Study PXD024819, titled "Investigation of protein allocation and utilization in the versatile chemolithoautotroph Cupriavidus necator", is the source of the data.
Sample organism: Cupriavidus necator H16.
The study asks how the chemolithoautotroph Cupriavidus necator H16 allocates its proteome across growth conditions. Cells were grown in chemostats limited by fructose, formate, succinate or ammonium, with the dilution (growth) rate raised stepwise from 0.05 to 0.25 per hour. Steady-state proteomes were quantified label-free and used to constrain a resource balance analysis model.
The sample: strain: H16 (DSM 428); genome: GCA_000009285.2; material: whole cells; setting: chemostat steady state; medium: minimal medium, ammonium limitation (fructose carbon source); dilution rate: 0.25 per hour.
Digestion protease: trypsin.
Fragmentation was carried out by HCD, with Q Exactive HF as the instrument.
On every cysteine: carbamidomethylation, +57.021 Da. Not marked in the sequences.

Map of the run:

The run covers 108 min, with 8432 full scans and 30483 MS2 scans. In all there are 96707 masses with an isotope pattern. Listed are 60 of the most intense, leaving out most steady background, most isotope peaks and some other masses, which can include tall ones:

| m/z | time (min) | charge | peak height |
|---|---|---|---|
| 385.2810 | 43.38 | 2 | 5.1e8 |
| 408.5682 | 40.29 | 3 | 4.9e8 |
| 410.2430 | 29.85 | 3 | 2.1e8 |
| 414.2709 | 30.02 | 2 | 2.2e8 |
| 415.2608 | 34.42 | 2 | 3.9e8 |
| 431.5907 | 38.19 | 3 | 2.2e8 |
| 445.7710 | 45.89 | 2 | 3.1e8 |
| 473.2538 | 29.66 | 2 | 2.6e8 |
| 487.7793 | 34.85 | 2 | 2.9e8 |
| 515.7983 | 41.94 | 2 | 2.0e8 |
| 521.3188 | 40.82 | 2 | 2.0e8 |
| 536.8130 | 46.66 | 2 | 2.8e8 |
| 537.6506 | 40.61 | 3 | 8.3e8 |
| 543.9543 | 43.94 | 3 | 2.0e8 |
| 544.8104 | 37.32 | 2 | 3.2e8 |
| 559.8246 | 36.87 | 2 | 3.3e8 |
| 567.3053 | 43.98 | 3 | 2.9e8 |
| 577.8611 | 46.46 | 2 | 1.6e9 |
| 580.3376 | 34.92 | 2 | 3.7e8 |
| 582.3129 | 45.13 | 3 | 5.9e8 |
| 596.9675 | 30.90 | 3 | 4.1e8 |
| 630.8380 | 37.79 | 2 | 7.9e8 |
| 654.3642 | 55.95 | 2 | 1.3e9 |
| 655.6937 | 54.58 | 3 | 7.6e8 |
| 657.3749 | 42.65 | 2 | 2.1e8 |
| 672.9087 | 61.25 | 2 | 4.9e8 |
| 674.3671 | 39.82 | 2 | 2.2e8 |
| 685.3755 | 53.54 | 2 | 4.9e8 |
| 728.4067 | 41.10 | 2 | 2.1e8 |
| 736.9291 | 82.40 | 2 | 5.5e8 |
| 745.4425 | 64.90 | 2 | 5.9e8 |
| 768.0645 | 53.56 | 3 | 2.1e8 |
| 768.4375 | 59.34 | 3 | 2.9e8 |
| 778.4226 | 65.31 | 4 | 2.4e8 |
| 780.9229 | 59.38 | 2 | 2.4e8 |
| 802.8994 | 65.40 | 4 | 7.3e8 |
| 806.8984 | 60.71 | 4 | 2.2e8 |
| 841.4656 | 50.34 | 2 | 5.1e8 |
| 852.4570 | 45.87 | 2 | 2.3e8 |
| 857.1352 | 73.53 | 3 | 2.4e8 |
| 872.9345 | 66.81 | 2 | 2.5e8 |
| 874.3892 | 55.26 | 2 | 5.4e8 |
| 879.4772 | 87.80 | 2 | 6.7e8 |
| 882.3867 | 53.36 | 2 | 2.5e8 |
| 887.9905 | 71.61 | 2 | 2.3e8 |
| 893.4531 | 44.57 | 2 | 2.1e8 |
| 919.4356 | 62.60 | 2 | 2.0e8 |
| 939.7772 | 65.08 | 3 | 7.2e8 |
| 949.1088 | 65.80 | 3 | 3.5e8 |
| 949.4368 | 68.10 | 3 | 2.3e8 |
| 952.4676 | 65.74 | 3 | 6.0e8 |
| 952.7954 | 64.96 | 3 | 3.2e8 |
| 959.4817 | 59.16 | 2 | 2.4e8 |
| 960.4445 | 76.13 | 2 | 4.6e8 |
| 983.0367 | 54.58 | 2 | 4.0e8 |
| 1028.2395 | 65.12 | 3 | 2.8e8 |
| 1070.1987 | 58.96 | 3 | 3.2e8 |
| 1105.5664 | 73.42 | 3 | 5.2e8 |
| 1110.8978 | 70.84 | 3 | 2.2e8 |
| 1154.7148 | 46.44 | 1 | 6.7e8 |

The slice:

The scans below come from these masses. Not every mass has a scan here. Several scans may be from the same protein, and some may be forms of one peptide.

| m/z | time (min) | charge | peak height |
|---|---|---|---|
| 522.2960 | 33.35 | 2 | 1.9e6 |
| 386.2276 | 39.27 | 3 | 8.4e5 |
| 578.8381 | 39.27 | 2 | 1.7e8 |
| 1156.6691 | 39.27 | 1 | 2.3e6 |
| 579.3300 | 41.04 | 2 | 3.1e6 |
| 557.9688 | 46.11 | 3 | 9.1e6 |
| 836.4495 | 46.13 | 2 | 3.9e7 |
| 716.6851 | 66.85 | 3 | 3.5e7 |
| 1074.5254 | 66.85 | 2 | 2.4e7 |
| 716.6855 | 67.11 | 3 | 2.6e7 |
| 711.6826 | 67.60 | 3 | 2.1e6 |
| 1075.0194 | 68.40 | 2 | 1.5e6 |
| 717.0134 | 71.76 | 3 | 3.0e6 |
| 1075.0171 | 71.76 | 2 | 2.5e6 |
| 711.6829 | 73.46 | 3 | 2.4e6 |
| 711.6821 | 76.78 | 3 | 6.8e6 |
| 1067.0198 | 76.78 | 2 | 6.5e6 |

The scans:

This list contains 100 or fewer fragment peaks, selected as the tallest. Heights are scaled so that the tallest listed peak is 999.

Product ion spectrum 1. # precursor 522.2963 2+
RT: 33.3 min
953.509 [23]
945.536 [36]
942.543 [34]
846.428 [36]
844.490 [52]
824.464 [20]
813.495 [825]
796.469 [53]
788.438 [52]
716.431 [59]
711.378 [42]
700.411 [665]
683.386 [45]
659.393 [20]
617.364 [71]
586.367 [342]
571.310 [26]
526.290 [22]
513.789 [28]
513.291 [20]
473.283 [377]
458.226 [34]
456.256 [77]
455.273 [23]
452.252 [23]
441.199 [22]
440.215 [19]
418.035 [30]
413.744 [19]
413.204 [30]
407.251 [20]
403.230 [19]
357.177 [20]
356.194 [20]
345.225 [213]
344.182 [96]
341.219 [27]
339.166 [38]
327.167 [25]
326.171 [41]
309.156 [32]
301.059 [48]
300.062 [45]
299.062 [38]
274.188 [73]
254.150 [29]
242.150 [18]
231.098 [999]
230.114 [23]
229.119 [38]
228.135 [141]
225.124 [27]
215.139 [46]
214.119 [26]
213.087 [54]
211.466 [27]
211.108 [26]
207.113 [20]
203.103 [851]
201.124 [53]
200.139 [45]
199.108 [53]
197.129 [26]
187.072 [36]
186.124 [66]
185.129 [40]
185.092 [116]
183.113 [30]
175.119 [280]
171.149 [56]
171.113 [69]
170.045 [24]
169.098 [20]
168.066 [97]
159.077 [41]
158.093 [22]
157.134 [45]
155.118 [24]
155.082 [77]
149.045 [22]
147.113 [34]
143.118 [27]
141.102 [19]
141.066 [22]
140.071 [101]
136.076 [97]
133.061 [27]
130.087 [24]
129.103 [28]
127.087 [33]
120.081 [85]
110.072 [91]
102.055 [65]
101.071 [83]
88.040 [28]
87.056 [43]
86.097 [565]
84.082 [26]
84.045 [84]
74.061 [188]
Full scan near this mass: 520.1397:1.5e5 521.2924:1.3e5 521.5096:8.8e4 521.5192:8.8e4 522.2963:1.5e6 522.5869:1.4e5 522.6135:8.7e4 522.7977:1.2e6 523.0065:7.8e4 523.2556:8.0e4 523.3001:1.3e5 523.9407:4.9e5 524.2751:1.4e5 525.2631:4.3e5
Fragment ions: b2 (231.098), a2 (203.103), y7 (813.495), y6 (700.411), imm(L/I) (86.097), y4 (473.283), y5 (586.367), y1 (175.119), y3 (345.225), a1 (74.061), internal LN (228.135), b3 (344.182), imm(E-H2O) (84.045), imm(Q) (101.071), y4-NH3 (456.256), y2 (274.188), internal AV (171.113), imm(E) (102.055), b2-H2O (213.087), y7-NH3 (796.469), y6-NH3 (683.386), internal LN-CO (200.139), imm(N) (87.056), b3-H2O (326.171), internal ELN-H2O (339.166), y8 (942.543), b4 (458.226), internal LNL (341.219), internal AV-CO (143.118), b5 (571.310), y4-H2O (455.273), y1-NH3 (158.093), b4-NH3 (441.199), internal NLQ (356.194), internal ELN (357.177), y7²⁺ (407.251), precursor-H2O²⁺ (513.291), b4-H2O (440.215), internal LQ (242.150)
Top hit: TELNLQAVR (prob. 99%)

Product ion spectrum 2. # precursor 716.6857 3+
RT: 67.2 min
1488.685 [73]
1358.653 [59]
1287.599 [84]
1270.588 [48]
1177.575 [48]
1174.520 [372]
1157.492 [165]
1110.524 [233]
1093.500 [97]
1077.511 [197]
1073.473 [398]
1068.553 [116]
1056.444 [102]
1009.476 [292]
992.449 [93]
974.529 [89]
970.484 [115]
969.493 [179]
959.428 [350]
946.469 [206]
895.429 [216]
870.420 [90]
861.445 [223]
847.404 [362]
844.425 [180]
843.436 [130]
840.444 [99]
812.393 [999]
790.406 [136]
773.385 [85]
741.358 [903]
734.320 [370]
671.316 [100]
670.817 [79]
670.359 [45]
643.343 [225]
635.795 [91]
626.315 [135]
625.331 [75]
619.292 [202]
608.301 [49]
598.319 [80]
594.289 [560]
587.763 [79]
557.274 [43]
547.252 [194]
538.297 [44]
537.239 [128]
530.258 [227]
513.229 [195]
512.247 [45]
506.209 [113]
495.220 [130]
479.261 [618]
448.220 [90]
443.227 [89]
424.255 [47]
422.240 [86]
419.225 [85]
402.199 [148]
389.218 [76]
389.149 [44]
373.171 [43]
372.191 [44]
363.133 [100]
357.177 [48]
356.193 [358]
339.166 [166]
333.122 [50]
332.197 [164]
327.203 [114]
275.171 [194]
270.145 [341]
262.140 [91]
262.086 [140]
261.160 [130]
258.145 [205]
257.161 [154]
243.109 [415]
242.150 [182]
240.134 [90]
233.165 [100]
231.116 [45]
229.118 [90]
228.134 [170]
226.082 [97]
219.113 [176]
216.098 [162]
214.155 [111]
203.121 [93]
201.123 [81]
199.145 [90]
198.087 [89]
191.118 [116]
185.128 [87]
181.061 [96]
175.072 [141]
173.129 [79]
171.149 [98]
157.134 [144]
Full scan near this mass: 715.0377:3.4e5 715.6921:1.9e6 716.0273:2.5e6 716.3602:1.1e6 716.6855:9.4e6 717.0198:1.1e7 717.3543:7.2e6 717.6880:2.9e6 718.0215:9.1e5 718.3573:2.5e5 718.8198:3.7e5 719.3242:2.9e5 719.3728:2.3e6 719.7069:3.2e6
Fragment ions: y7 (812.393), y6 (741.358), y4 (479.261), y5 (594.289), internal NQ (243.109), y9 (1073.473), y10 (1174.520), internal LNQ (356.193), y8 (959.428), b3-H2O (270.145), y9-CH4SO (1009.476), y10-CH4SO (1110.524), b5 (530.258), b6 (643.343), b8 (861.445), y8-CH4SO (895.429), y2-NH3 (258.145), b5-NH3 (513.229), y2 (275.171), internal QL (242.150), b8-NH3 (844.425), internal FA (219.113), internal LN (228.134), y10-NH3 (1157.492), internal LFA (332.197), internal TN (216.098), y2-H2O (257.161), b4 (402.199), internal AL-CO (157.134), b2 (175.072), internal NM(+15.99) (262.086), b7 (790.406), b6-NH3 (626.315), internal LF (261.160), b8-H2O (843.436), y9²⁺ (537.239), internal FA-CO (191.118), internal QL-CO (214.155), y9-NH3 (1056.444), y12-NH3²⁺ (671.316), internal TNM(+15.99) (363.133), internal LF-CO (233.165), y11-NH3²⁺ (635.795), y4²⁺ (240.134), internal TN-H2O (198.087), b9 (974.529), internal SLNQ (443.227), internal AL (185.128), y3 (422.240), b7-NH3 (773.385), y11 (1287.599), internal SL (201.123), internal SL-CO (173.129), y10²⁺ (587.763), y12-H2O²⁺ (670.817), internal QLF (389.218), b6-H2O (625.331), y13-NH3 (1488.685), y12 (1358.653), internal NM(+15.99)A (333.122), y11-NH3 (1270.588), b5-H2O (512.247)
Top hit: SSLNQLFALTNM(+15.99)AFDGFQK (prob. 99%)
Likely also present: VVQLGDEVEVMVLDIDEDK/3 at m/z 715.69, with b2 (199.145), y2 (262.140), b3 (327.203), y4 (506.209), y5 (619.292), y6 (734.320), b8 (840.444), y7 (847.404), y8 (946.469), b9 (969.493), b10 (1068.553), y9 (1077.511)

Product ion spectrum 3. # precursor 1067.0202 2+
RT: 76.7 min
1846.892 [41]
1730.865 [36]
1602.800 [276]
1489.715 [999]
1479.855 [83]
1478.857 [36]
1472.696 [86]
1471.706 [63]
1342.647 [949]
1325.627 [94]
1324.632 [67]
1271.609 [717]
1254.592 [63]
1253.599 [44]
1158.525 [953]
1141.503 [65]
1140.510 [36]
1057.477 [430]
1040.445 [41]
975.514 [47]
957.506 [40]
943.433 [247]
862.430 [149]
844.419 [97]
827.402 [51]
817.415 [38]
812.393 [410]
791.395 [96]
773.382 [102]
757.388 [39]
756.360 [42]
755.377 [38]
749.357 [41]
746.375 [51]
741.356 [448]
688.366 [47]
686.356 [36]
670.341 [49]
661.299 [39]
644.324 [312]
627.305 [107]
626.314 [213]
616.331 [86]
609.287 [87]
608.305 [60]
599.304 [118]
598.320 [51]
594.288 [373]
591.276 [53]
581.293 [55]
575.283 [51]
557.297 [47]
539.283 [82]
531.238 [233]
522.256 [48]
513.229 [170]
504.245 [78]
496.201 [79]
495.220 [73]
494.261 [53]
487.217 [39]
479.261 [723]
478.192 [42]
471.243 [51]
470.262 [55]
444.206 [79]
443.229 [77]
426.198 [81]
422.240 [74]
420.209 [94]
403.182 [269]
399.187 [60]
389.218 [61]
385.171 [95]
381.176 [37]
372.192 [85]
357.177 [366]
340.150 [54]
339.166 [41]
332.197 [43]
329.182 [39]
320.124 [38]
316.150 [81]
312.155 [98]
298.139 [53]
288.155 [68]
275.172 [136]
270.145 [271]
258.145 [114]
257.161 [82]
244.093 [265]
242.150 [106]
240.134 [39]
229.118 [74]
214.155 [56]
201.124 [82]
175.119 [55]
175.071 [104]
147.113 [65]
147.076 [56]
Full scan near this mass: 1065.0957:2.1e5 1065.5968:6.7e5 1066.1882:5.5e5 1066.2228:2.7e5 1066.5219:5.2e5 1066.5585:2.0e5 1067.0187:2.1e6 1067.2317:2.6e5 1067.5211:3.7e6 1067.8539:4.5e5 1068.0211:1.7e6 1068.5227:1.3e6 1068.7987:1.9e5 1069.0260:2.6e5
Compared with scan 2, the neutral mass is about 15.01 Da lighter. Shared peaks include scan 2's b2, y2, y3, y4, y5, y6 and y7.
Fragment ions: y13 (1489.715), y10 (1158.525), y12 (1342.647), y4 (479.261), y11 (1271.609), y6 (741.356), y9 (1057.477), y7 (812.393), y5 (594.288), internal LN(+0.98)Q (357.177), b6 (644.324), y14 (1602.800), b3-H2O (270.145), b4 (403.182), internal N(+0.98)Q (244.093), y8 (943.433), b5 (531.238), b6-H2O (626.314), b5-H2O (513.229), b8 (862.430), y2 (275.172), y2-NH3 (258.145), internal QL (242.150), b2 (175.071), b7-H2O (773.382), b8-H2O (844.419), b7 (791.395), b4-H2O (385.171), y12-NH3 (1325.627), a6 (616.331), y13-NH3 (1472.696), internal SL (201.124), y2-H2O (257.161), internal SLN(+0.98) (316.150), internal SLN(+0.98)Q (444.206), internal N(+0.98)QLF (504.245), internal LN(+0.98) (229.118), y3 (422.240), b3 (288.155), y12-H2O (1324.632), y10-NH3 (1141.503), y1 (147.113), y11-NH3 (1254.592), y13-H2O (1471.706), internal QLF (389.218), a2 (147.076), internal QL-CO (214.155), internal LN(+0.98)QL (470.262), internal SLN(+0.98)-H2O (298.139), b9 (975.514), y11-H2O (1253.599), internal LFA (332.197), y9-NH3 (1040.445), b9-H2O (957.506), internal LTN (329.182), internal FDG (320.124), y10-H2O (1140.510), y15 (1730.865)
Top hit: SSLN(+0.98)QLFALTNMAFDGFQK (prob. 99%)

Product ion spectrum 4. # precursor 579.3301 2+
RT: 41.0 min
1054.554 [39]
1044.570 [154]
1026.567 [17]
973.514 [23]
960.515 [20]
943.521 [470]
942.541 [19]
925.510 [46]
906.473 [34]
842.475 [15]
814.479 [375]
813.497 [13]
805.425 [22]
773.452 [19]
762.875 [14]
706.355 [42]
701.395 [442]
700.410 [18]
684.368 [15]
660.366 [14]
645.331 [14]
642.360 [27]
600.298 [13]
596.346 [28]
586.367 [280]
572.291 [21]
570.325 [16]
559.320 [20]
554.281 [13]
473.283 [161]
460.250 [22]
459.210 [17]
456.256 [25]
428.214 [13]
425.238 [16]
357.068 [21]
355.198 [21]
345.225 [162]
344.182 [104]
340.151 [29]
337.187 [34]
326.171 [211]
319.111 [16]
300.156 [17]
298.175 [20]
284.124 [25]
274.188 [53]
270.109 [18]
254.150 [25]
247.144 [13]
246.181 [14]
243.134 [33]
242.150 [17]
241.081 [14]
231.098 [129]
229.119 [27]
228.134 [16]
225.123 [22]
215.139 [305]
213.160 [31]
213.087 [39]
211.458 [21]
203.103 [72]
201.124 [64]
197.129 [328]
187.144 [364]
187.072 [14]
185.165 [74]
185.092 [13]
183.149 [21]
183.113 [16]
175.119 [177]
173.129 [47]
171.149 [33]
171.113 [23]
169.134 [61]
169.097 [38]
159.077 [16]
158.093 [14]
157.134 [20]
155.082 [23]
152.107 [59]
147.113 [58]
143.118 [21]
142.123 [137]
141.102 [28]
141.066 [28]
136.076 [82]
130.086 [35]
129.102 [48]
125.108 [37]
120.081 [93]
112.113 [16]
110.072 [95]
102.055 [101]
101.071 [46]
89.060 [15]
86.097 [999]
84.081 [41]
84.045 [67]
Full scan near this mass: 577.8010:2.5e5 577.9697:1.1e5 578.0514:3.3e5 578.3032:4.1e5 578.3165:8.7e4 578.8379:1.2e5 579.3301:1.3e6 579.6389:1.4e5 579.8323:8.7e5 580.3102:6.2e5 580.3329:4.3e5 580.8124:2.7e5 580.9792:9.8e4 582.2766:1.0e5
Against scan 1, this peptide measures about 114.07 Da heavier. Recurring here: that scan's y1, y2, y3, y4 and y5. Shifted by that mass: that scan's b4 to 572.291 (b5 here), y6 to 814.479 (y7 here).
Fragment ions: imm(L/I) (86.097), y8 (943.521), y6 (701.395), y7 (814.479), a2 (187.144), b2-H2O (197.129), b2 (215.139), y5 (586.367), b3-H2O (326.171), y1 (175.119), y3 (345.225), y4 (473.283), y9 (1044.570), internal TE (231.098), b3 (344.182), imm(E) (102.055), internal TE-CO (203.103), imm(E-H2O) (84.045), internal LN(+0.98)-CO (201.124), y2 (274.188), y8-H2O (925.510), imm(Q) (101.071), internal TE-H2O (213.087), internal EL (243.134), internal LN(+0.98) (229.119), y4-NH3 (456.256), internal AV (171.113), internal EL-H2O (225.123), internal AV-CO (143.118), b5 (572.291), internal TELN(+0.98) (459.210), y9-H2O (1026.567), internal LQ (242.150), precursor-H2O²⁺ (570.325), y6-NH3 (684.368), y1-NH3 (158.093), internal N(+0.98)LQA (428.214), b5-H2O (554.281)
Top hit: LTELN(+0.98)LQAVR (prob. 99%)

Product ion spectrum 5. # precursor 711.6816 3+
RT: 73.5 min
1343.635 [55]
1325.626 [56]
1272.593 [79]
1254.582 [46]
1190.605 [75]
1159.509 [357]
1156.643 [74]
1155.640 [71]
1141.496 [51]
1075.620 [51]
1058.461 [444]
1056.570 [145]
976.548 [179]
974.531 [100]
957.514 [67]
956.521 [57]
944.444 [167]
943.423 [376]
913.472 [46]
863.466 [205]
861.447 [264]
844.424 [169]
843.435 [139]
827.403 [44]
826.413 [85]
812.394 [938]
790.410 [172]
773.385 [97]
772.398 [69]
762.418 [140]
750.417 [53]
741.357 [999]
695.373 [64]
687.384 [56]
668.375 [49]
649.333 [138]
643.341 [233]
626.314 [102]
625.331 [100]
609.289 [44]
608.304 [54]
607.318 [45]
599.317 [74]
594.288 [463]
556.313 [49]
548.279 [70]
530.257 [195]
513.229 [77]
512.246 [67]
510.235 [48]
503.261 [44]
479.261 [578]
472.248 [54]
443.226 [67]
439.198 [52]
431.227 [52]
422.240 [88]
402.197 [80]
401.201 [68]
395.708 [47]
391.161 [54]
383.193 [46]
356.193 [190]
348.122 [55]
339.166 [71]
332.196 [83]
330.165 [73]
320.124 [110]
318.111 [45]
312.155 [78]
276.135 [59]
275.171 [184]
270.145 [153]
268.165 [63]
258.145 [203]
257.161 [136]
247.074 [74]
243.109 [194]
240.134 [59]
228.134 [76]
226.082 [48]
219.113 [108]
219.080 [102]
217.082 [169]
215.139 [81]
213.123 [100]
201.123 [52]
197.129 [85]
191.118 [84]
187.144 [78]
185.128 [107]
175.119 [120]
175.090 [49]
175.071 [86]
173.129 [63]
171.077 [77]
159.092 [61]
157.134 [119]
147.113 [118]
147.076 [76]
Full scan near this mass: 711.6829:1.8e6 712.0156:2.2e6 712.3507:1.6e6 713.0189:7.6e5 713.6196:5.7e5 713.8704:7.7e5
The same neutral mass as scan 3, in a different charge state, but 3 min earlier. A modification may sit on another residue here, which would move the fragments between the two sites. Shared peaks include scan 3's b2, y1, y2, y3, y4, y5, y6 and y7.
Fragment ions: y6 (741.357), y7 (812.394), y4 (479.261), y5 (594.288), y9 (1058.461), y10 (1159.509), b8 (861.447), b6 (643.341), y2-NH3 (258.145), b5 (530.257), internal NQ (243.109), internal LNQ (356.193), y2 (275.171), b7 (790.410), b8-NH3 (844.424), internal TN(+0.98) (217.082), b3-H2O (270.145), a7 (762.418), b8-H2O (843.435), y2-H2O (257.161), internal AL-CO (157.134), y1 (147.113), internal FDG (320.124), internal FA (219.113), internal AL (185.128), b6-NH3 (626.314), internal N(+0.98)M-CO (219.080), b6-H2O (625.331), b9 (974.531), b7-NH3 (773.385), y3 (422.240), b2 (175.071), internal LT-H2O (197.129), internal FA-CO (191.118), internal LFA (332.196), internal LT (215.139), b4 (402.197), y11 (1272.593), internal LTN(+0.98)-H2O (312.155), internal LT-CO (187.144), b5-NH3 (513.229), a2 (147.076), internal LN (228.134), b11 (1190.605), internal N(+0.98)M (247.074), internal LTN(+0.98) (330.165), b7-H2O (772.398), internal ALTN(+0.98) (401.201), internal SLNQ (443.226), b5-H2O (512.246), internal SL-CO (173.129), internal FQ (276.135), y4²⁺ (240.134), b9-H2O (956.521), y12-H2O (1325.626), internal TN(+0.98)M (348.122), y12 (1343.635), internal AFDG (391.161), internal SL (201.123), y10-H2O (1141.496), y11-H2O (1254.582), internal N(+0.98)MA (318.111), internal NQLF (503.261)
Top hit: SSLNQLFALTN(+0.98)MAFDGFQK (prob. 99%)

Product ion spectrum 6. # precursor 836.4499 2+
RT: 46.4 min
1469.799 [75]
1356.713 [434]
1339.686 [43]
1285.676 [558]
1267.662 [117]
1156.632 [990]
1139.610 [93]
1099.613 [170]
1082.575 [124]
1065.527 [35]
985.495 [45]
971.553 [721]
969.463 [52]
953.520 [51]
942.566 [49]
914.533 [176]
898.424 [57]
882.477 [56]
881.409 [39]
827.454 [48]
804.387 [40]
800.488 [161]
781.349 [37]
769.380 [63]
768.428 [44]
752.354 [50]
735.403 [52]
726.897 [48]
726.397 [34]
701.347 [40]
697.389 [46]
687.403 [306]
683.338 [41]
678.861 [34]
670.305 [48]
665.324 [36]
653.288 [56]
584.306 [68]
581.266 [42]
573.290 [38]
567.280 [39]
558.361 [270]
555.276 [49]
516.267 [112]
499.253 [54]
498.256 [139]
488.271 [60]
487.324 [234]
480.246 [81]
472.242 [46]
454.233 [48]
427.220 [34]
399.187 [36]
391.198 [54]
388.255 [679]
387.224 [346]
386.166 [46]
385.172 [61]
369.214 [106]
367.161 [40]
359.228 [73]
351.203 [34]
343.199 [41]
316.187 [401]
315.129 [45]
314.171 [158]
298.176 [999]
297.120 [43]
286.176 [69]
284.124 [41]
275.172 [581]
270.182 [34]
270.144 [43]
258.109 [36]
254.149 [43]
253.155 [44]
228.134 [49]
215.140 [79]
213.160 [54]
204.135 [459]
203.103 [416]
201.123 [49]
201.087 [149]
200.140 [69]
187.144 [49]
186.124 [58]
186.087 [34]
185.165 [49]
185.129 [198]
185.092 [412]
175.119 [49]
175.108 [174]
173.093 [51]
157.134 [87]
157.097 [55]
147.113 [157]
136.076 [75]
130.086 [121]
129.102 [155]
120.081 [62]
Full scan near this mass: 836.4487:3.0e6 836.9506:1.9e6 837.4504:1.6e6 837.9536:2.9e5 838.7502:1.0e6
Fragment ions: b3-H2O (298.176), y12 (1156.632), y10 (971.553), y4 (388.255), y3 (275.172), y13 (1285.676), y2 (204.135), y14 (1356.713), b2 (203.103), b2-H2O (185.092), b3 (316.187), b4 (387.224), y7 (687.403), y6 (558.361), y5 (487.324), internal LA (185.129), y9 (914.533), a2 (175.108), y11 (1099.613), y8 (800.488), internal LAE (314.171), y1 (147.113), y1-H2O (129.102), internal AE (201.087), b5-H2O (498.256), y11-NH3 (1082.575), y1-NH3 (130.086), y13-H2O (1267.662), b5 (516.267), b4-H2O (369.214), y12-NH3 (1139.610), internal LA-CO (157.134), internal TL (215.140), y15 (1469.799), a4 (359.228), internal TLA (286.176), internal NI-CO (200.140), a5 (488.271), y2-H2O (186.124), internal VL (213.160), y15²⁺ (735.403), internal AE-CO (173.093), internal VL-CO (185.165), internal TL-CO (187.144), internal NI (228.134), b6-H2O (555.276), y15-H2O²⁺+i (726.897), internal AEGQ (386.166), internal EGQ (315.129), b10 (985.495), y14-NH3 (1339.686), internal EGQ-H2O (297.120), b7-H2O (683.338), b7 (701.347), b6 (573.290), internal AEG (258.109), y14²⁺ (678.861), y15-H2O²⁺ (726.397), internal GQ (186.087)
Top hit: TTLAEGQGNIEAVLAGK (prob. 99%)

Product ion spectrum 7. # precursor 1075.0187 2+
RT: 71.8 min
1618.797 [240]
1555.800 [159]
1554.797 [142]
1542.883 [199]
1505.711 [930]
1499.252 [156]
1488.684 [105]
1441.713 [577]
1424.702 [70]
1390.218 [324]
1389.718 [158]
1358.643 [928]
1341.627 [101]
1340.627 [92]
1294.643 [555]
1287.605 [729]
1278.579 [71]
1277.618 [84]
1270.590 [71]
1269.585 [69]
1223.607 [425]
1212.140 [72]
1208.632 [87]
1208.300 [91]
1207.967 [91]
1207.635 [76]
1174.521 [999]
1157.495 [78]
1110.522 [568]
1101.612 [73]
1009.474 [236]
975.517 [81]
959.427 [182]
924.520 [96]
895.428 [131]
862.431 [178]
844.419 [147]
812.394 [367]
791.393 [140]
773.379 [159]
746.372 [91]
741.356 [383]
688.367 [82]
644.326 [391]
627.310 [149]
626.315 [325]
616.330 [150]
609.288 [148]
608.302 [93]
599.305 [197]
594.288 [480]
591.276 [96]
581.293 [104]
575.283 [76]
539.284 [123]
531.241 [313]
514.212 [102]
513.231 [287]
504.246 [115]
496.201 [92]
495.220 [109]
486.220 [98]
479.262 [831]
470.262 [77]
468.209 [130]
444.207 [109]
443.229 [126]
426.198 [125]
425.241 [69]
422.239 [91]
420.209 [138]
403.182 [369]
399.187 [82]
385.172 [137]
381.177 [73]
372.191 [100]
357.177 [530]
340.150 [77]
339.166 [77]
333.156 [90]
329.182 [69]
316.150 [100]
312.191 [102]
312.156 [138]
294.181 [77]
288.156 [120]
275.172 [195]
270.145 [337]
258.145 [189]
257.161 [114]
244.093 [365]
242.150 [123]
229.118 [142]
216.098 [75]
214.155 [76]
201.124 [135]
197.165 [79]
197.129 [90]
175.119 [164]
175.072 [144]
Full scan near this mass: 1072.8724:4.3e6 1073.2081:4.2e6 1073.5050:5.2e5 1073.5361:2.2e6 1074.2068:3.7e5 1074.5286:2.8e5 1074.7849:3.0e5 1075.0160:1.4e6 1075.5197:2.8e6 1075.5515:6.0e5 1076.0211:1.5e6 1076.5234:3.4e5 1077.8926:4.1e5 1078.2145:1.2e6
Against scan 2, this peptide measures about 0.99 Da heavier. Recurring here: scan 2's y4, y5, y6, y7, y8, y10, y11 and y12. Shifted by that mass: scan 2's b4 to 403.182, b5 to 531.241, b6 to 644.326, b7 to 791.393, b8 to 862.431.
Fragment ions: y10 (1174.521), y13 (1505.711), y12 (1358.643), y4 (479.262), y11 (1287.605), y13-CH4SO (1441.713), y10-CH4SO (1110.522), y12-CH4SO (1294.643), internal LN(+0.98)Q (357.177), y5 (594.288), y11-CH4SO (1223.607), b6 (644.326), y6 (741.356), b4 (403.182), y7 (812.394), internal N(+0.98)Q (244.093), b3-H2O (270.145), b6-H2O (626.315), b5 (531.241), b5-H2O (513.231), y14 (1618.797), y9-CH4SO (1009.474), y2 (275.172), y2-NH3 (258.145), y8 (959.427), b8 (862.431), y14-CH4SO+i (1555.800), b7-H2O (773.379), a6 (616.330), b8-H2O (844.419), b2 (175.072), internal LN(+0.98) (229.118), y14-CH4SO (1554.797), b7 (791.393), b4-H2O (385.172), internal SL (201.124), y8-CH4SO (895.428), internal QL (242.150), b3 (288.156), internal N(+0.98)QLF (504.246), y2-H2O (257.161), internal SLN(+0.98)Q (444.207), y13-NH3 (1488.684), b5-NH3 (514.212), y12-NH3 (1341.627), internal SLN(+0.98) (316.150), y12-H2O (1340.627), y3 (422.239), internal GFQ (333.156), b9 (975.517), y10-NH3 (1157.495), internal LN(+0.98)QL (470.262), internal QL-CO (214.155), internal TN (216.098), y11-H2O+i (1270.590), internal LTN (329.182), y11-H2O (1269.585)
Top hit: SSLN(+0.98)QLFALTNM(+15.99)AFDGFQK (prob. 99%)

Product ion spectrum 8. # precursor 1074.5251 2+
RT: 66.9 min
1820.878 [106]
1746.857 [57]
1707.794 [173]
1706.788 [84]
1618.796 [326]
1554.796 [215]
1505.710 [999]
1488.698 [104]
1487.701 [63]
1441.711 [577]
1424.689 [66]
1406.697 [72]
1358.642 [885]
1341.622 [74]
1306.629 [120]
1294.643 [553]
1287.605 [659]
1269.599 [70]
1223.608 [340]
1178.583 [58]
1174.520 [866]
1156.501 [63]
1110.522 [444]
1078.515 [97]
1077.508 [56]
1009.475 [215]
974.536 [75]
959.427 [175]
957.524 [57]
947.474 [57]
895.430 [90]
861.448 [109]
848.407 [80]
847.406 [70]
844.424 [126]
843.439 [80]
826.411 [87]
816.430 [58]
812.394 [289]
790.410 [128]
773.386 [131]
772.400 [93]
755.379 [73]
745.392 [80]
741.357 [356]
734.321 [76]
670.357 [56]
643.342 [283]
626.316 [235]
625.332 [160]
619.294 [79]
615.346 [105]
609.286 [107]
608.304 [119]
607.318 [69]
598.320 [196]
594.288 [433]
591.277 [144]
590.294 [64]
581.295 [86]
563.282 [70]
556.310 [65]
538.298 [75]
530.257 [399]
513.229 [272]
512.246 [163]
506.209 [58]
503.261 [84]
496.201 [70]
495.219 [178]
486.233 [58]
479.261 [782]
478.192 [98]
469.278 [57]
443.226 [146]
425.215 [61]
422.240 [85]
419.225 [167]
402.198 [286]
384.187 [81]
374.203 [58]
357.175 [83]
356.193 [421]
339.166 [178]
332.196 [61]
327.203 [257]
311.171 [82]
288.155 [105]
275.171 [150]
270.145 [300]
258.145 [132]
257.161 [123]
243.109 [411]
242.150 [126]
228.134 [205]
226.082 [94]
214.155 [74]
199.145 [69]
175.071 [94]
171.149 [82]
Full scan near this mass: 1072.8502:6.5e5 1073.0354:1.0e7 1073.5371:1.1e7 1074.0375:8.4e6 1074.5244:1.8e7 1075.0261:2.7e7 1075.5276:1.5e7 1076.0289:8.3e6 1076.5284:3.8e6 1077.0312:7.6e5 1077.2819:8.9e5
Same neutral mass as scan 2, at another charge and at about the same time. Recurring here: scan 2's y4, y5, y6, y7, y8, y10, y11 and y12.
Fragment ions: y13 (1505.710), y12 (1358.642), y10 (1174.520), y4 (479.261), y11 (1287.605), y13-CH4SO (1441.711), y12-CH4SO (1294.643), y10-CH4SO (1110.522), y5 (594.288), internal LNQ (356.193), internal NQ (243.109), b5 (530.257), y6 (741.357), y11-CH4SO (1223.608), y14 (1618.796), b3-H2O (270.145), y7 (812.394), b4 (402.198), b6 (643.342), b5-NH3 (513.229), b6-NH3 (626.316), y9-CH4SO (1009.475), y14-CH4SO (1554.796), internal LN (228.134), y8 (959.427), b5-H2O (512.246), b6-H2O (625.332), y2 (275.171), internal SLNQ (443.226), y2-NH3 (258.145), b7-NH3 (773.386), b7 (790.410), b8-NH3 (844.424), internal QL (242.150), y2-H2O (257.161), b8 (861.448), a6 (615.346), b3 (288.155), y13-H2O+i (1488.698), b2 (175.071), b7-H2O (772.400), y8-CH4SO (895.430), y3 (422.240), internal NQLF (503.261), b4-H2O (384.187), b8-H2O (843.439), b9 (974.536), internal QL-CO (214.155), y12-NH3 (1341.622), y11-H2O (1269.599), y13-H2O (1487.701), y10-H2O (1156.501), internal LFA (332.196), a4 (374.203), y15 (1746.857), internal LNQL (469.278)
Top hit: SSLNQLFALTNM(+15.99)AFDGFQK (prob. 99%)
Likely also present: VVQLGDEVEVMVLDIDEDK/2 at m/z 1073.04, with b2 (199.145), b3 (327.203), y4 (506.209), y5 (619.294), y6 (734.321), y7 (847.406), y9 (1077.508)

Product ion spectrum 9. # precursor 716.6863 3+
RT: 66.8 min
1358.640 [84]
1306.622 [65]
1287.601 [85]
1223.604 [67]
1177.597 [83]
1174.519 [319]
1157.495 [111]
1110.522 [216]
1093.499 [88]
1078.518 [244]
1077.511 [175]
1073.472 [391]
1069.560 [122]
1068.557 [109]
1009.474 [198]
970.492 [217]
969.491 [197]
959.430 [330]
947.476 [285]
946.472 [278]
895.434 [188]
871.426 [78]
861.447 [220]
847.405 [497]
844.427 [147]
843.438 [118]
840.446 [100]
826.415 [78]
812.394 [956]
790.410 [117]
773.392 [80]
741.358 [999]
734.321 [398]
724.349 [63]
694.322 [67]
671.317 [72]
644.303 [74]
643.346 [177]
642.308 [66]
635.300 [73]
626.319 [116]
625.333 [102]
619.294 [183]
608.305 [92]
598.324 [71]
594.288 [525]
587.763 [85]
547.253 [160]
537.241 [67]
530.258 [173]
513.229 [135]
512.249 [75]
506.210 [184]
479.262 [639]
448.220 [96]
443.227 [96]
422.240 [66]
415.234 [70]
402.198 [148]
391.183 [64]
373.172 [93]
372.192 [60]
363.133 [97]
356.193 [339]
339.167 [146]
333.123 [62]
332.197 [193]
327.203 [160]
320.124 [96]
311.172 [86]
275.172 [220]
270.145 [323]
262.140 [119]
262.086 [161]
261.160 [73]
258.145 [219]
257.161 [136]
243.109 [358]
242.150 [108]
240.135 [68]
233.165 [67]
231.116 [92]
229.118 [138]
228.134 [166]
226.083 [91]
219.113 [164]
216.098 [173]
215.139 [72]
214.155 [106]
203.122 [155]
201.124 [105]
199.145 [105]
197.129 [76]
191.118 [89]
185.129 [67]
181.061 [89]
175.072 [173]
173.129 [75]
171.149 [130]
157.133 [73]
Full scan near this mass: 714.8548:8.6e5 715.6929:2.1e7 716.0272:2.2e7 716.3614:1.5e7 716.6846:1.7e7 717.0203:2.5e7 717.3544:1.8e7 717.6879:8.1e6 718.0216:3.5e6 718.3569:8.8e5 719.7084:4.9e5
Same neutral mass as scan 8, in a different charge state and at about the same time. Shared peaks include scan 8's y4, y5, y6, y7, y8, y10, y11 and y12.
Fragment ions: y6 (741.358), y7 (812.394), y4 (479.262), y5 (594.288), y9 (1073.472), internal NQ (243.109), internal LNQ (356.193), y8 (959.430), b3-H2O (270.145), y10 (1174.519), b8 (861.447), y2 (275.172), y2-NH3 (258.145), y10-CH4SO (1110.522), y9-CH4SO (1009.474), internal LFA (332.197), y8-CH4SO (895.434), b6 (643.346), internal TN (216.098), b2 (175.072), b5 (530.258), internal LN (228.134), internal FA (219.113), internal NM(+15.99) (262.086), b4 (402.198), b8-NH3 (844.427), y2-H2O (257.161), b5-NH3 (513.229), b8-H2O (843.438), b7 (790.410), b6-NH3 (626.319), y10-NH3 (1157.495), internal QL (242.150), internal QL-CO (214.155), internal SL (201.124), b6-H2O (625.333), internal TNM(+15.99) (363.133), internal SLNQ (443.227), internal FDG (320.124), internal FA-CO (191.118), y10²⁺ (587.763), y11 (1287.601), y12 (1358.640), internal LT-H2O (197.129), internal SL-CO (173.129), b5-H2O (512.249), y11²⁺ (644.303), internal LF (261.160), y11-H2O²⁺ (635.300), internal AL-CO (157.133), internal LT (215.139), y12-NH3²⁺ (671.317), y4²⁺ (240.135), internal LF-CO (233.165), y11-CH4SO (1223.604), internal AL (185.129), y9²⁺ (537.241), y3 (422.240), internal NM(+15.99)A (333.123)
Top hit: SSLNQLFALTNM(+15.99)AFDGFQK (prob. 99%)
Likely also present: VVQLGDEVEVMVLDIDEDK/3 at m/z 715.69, with b2 (199.145), y2 (262.140), b3 (327.203), y3 (391.183), y4 (506.210), y5 (619.294), y6 (734.321), b8 (840.446), y7 (847.405), y8 (946.472), b9 (969.491), b10 (1068.557), y9 (1077.511)

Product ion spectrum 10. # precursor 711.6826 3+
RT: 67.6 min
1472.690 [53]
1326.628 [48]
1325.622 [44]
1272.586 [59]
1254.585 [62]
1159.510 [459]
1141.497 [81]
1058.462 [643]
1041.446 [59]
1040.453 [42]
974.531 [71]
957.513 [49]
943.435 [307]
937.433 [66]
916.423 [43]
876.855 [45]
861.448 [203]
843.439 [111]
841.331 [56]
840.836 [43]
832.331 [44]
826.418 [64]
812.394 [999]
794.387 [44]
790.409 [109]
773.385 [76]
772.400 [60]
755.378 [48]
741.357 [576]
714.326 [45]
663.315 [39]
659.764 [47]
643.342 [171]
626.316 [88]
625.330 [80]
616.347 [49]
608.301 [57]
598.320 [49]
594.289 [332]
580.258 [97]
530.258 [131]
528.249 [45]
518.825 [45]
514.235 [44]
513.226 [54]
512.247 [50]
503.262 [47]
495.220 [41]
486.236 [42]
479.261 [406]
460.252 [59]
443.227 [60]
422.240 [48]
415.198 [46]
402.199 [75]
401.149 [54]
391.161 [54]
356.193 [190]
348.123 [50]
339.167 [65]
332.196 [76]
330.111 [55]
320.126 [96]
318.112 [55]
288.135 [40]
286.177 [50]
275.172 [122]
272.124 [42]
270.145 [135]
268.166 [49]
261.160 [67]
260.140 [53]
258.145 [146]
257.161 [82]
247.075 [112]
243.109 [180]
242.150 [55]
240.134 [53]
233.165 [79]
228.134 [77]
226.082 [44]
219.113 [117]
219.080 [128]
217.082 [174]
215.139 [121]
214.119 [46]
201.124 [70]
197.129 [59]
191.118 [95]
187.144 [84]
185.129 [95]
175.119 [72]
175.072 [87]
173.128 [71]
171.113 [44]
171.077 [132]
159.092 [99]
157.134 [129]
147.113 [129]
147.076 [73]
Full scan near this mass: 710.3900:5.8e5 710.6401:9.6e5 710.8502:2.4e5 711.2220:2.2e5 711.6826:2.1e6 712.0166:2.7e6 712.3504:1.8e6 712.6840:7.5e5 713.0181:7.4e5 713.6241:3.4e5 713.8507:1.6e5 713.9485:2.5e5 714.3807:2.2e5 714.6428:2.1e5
The same neutral mass as scan 3, in a different charge state, but 9 min earlier. A modification may sit on another residue here, which would move the fragments between the two sites. The peaks in common include that scan's y1, y2, y3, y4, y5, y6, y7 and y8.
Fragment ions: y7 (812.394), y9 (1058.462), y6 (741.357), y10 (1159.510), y4 (479.261), y5 (594.289), y8 (943.435), b8 (861.448), internal LNQ (356.193), internal NQ (243.109), internal TN(+0.98) (217.082), b6 (643.342), y2-NH3 (258.145), b3-H2O (270.145), b5 (530.258), y1 (147.113), internal AL-CO (157.134), internal N(+0.98)M-CO (219.080), y2 (275.172), internal LT (215.139), internal FA (219.113), internal N(+0.98)M (247.075), b8-H2O (843.439), b7 (790.409), y10²⁺ (580.258), internal FDG (320.126), internal AL (185.129), internal FA-CO (191.118), b6-NH3 (626.316), b2 (175.072), internal LT-CO (187.144), y2-H2O (257.161), y10-H2O (1141.497), b6-H2O (625.330), internal LF-CO (233.165), internal LN (228.134), b7-NH3 (773.385), internal LFA (332.196), b4 (402.199), a2 (147.076), internal SL-CO (173.128), b9 (974.531), internal SL (201.124), internal LF (261.160), y11-H2O (1254.585), internal SLNQ (443.227), b7-H2O (772.400), internal QLFA (460.252), y11 (1272.586), internal LT-H2O (197.129), internal TN(+0.98)M-H2O (330.111), internal QL (242.150), internal N(+0.98)MA (318.112), internal AFDG (391.161), b5-NH3 (513.226), y4²⁺ (240.134), y13-H2O (1472.690), internal TN(+0.98)M (348.123), b5-H2O (512.247), internal ALT (286.177), internal ALT-H2O (268.166), b9-NH3 (957.513), y3 (422.240), y12-H2O+i (1326.628), internal NQLF (503.262), y7-H2O (794.387), y12-H2O (1325.622), y9-H2O (1040.453), y12-H2O²⁺ (663.315)
Top hit: SSLNQLFALTN(+0.98)MAFDGFQK (prob. 99%)

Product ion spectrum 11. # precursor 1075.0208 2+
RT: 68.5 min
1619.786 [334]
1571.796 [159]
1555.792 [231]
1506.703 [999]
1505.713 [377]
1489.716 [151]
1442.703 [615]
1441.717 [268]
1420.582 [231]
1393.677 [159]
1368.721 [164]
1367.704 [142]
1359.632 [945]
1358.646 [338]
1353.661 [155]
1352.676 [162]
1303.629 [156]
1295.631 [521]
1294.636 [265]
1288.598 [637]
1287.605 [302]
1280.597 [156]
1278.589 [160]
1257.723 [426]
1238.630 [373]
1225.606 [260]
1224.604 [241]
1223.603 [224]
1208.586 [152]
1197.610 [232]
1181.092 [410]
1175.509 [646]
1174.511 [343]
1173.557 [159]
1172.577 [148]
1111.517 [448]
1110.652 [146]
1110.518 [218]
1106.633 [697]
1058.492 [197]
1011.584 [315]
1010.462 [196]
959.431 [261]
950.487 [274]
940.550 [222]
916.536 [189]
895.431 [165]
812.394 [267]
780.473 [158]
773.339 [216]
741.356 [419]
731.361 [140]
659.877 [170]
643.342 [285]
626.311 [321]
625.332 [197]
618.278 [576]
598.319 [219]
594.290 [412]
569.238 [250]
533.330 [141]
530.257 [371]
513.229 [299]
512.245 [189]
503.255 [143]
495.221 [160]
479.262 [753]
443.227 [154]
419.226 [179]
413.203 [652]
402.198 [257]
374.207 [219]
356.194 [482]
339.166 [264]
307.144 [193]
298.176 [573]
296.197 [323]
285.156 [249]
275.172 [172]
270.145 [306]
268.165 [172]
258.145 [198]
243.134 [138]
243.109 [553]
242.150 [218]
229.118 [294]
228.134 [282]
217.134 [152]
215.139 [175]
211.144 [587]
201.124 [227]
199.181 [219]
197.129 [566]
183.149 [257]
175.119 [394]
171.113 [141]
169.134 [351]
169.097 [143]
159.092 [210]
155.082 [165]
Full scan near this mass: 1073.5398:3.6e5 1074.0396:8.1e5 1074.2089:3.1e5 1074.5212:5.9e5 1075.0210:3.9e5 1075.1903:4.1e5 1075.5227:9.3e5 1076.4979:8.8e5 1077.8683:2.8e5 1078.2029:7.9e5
The same precursor as scan 7, but 3 min earlier. A modification may sit on another residue here, which would move the fragments between the two sites. The peaks in common include that scan's y2, y4, y5, y6, y7 and y8.
Fragment ions: y13 (1506.703), y12 (1359.632), y4 (479.262), y10 (1175.509), y11 (1288.598), y13-CH4SO (1442.703), y12-CH4SO (1295.631), internal LNQ (356.194), y6 (741.356), y5 (594.290), b5 (530.257), y14 (1619.786), b6-NH3 (626.311), b3-H2O (270.145), b5-NH3 (513.229), b6 (643.342), y7 (812.394), y8 (959.431), b4 (402.198), y14-CH4SO (1555.792), a4 (374.207), y2-NH3 (258.145), b6-H2O (625.332), y9-CH4SO (1010.462), b5-H2O (512.245), y2 (275.172), y8-CH4SO (895.431), internal SLNQ (443.227)
Top hit: SSLNQLFALTN(+0.98)M(+15.99)AFDGFQK (prob. 98%)

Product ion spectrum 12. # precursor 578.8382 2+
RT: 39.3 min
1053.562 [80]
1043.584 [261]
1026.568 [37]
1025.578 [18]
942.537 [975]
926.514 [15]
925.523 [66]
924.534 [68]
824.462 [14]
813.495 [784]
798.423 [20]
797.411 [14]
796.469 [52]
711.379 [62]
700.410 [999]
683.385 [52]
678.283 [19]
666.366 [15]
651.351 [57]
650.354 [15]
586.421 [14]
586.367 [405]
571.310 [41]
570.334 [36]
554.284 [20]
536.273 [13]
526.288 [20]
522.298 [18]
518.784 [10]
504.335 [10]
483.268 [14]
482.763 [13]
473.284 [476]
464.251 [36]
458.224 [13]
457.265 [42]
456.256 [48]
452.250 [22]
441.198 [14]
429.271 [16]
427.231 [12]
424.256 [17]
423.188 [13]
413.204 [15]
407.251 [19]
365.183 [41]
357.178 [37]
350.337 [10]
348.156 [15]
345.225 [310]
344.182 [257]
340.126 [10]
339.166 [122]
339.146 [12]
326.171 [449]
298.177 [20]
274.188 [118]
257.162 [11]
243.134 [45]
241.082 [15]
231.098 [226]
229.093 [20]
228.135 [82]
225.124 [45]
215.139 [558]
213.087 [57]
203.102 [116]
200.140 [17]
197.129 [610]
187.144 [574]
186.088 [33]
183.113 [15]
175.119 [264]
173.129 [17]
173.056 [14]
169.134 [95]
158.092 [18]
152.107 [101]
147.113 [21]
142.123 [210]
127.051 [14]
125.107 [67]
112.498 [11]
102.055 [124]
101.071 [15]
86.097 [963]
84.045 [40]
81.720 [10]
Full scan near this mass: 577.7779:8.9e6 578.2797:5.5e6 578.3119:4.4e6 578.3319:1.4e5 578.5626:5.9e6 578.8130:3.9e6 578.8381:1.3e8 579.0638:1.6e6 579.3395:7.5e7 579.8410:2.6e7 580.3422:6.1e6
Against scan 4, this peptide measures about 0.98 Da lighter. The peaks in common include that scan's b2, b3, y1, y2, y3, y4 and y5. Moved by the same mass: that scan's b5 to 571.310, y6 to 700.410, y7 to 813.495, y8 to 942.537, y9 to 1043.584.
Fragment ions: y6 (700.410), y8 (942.537), imm(L/I) (86.097), y7 (813.495), b2-H2O (197.129), a2 (187.144), b2 (215.139), y4 (473.284), b3-H2O (326.171), y5 (586.367), y3 (345.225), y1 (175.119), y9 (1043.584), b3 (344.182), internal TE (231.098), imm(E) (102.055), internal ELN-H2O (339.166), y2 (274.188), internal TE-CO (203.102), internal LN (228.135), y8-H2O (924.534), internal TE-H2O (213.087), y7-NH3 (796.469), y6-NH3 (683.385), y4-NH3 (456.256), internal EL (243.134), internal EL-H2O (225.124), b4 (457.265), b5 (571.310), imm(E-H2O) (84.045), y9-NH3 (1026.568), internal ELN (357.178), b5-NH3 (554.284), y7²⁺ (407.251), y9²⁺ (522.298), y9-H2O (1025.578), y1-NH3 (158.092), internal LN-CO (200.140), a4 (429.271), imm(Q) (101.071), internal TELN (458.224), internal NLQA (427.231), y2-NH3 (257.162)
Top hit: LTELNLQAVR (prob. 99%)

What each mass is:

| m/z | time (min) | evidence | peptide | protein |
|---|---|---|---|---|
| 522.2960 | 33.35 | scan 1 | TELNLQAVR | phaP3 |
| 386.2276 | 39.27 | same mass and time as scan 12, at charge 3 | LTELNLQAVR | phaP3 |
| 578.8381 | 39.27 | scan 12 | LTELNLQAVR | phaP3 |
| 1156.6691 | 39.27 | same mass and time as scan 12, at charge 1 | LTELNLQAVR | phaP3 |
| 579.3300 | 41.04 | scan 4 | LTELN(+0.98)LQAVR | phaP3 |
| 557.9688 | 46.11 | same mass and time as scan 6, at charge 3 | TTLAEGQGNIEAVLAGK | phaP3 |
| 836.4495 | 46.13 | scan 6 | TTLAEGQGNIEAVLAGK | phaP3 |
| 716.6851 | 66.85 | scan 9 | SSLNQLFALTNM(+15.99)AFDGFQK | phaP3 |
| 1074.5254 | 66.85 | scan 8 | SSLNQLFALTNM(+15.99)AFDGFQK | phaP3 |
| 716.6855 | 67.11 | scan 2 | SSLNQLFALTNM(+15.99)AFDGFQK | phaP3 |
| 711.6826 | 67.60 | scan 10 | SSLNQLFALTN(+0.98)MAFDGFQK | phaP3 |
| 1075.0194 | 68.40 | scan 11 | SSLNQLFALTN(+0.98)M(+15.99)AFDGFQK | phaP3 |
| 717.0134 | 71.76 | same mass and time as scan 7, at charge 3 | SSLN(+0.98)QLFALTNM(+15.99)AFDGFQK | phaP3 |
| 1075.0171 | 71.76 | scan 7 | SSLN(+0.98)QLFALTNM(+15.99)AFDGFQK | phaP3 |
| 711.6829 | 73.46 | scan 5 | SSLNQLFALTN(+0.98)MAFDGFQK | phaP3 |
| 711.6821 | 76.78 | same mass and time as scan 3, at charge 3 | SSLN(+0.98)QLFALTNMAFDGFQK | phaP3 |
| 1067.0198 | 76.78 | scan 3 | SSLN(+0.98)QLFALTNMAFDGFQK | phaP3 |

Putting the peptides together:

- Scans 1, 2, 3, 4, 5, 6, 7, 8, 9, 10, 11 and 12: 4 peptides of Phasin (PHA-granule associated protein) (phaP3, Q0K9Q2). These scans cover residues 15-60 of its 185 residues.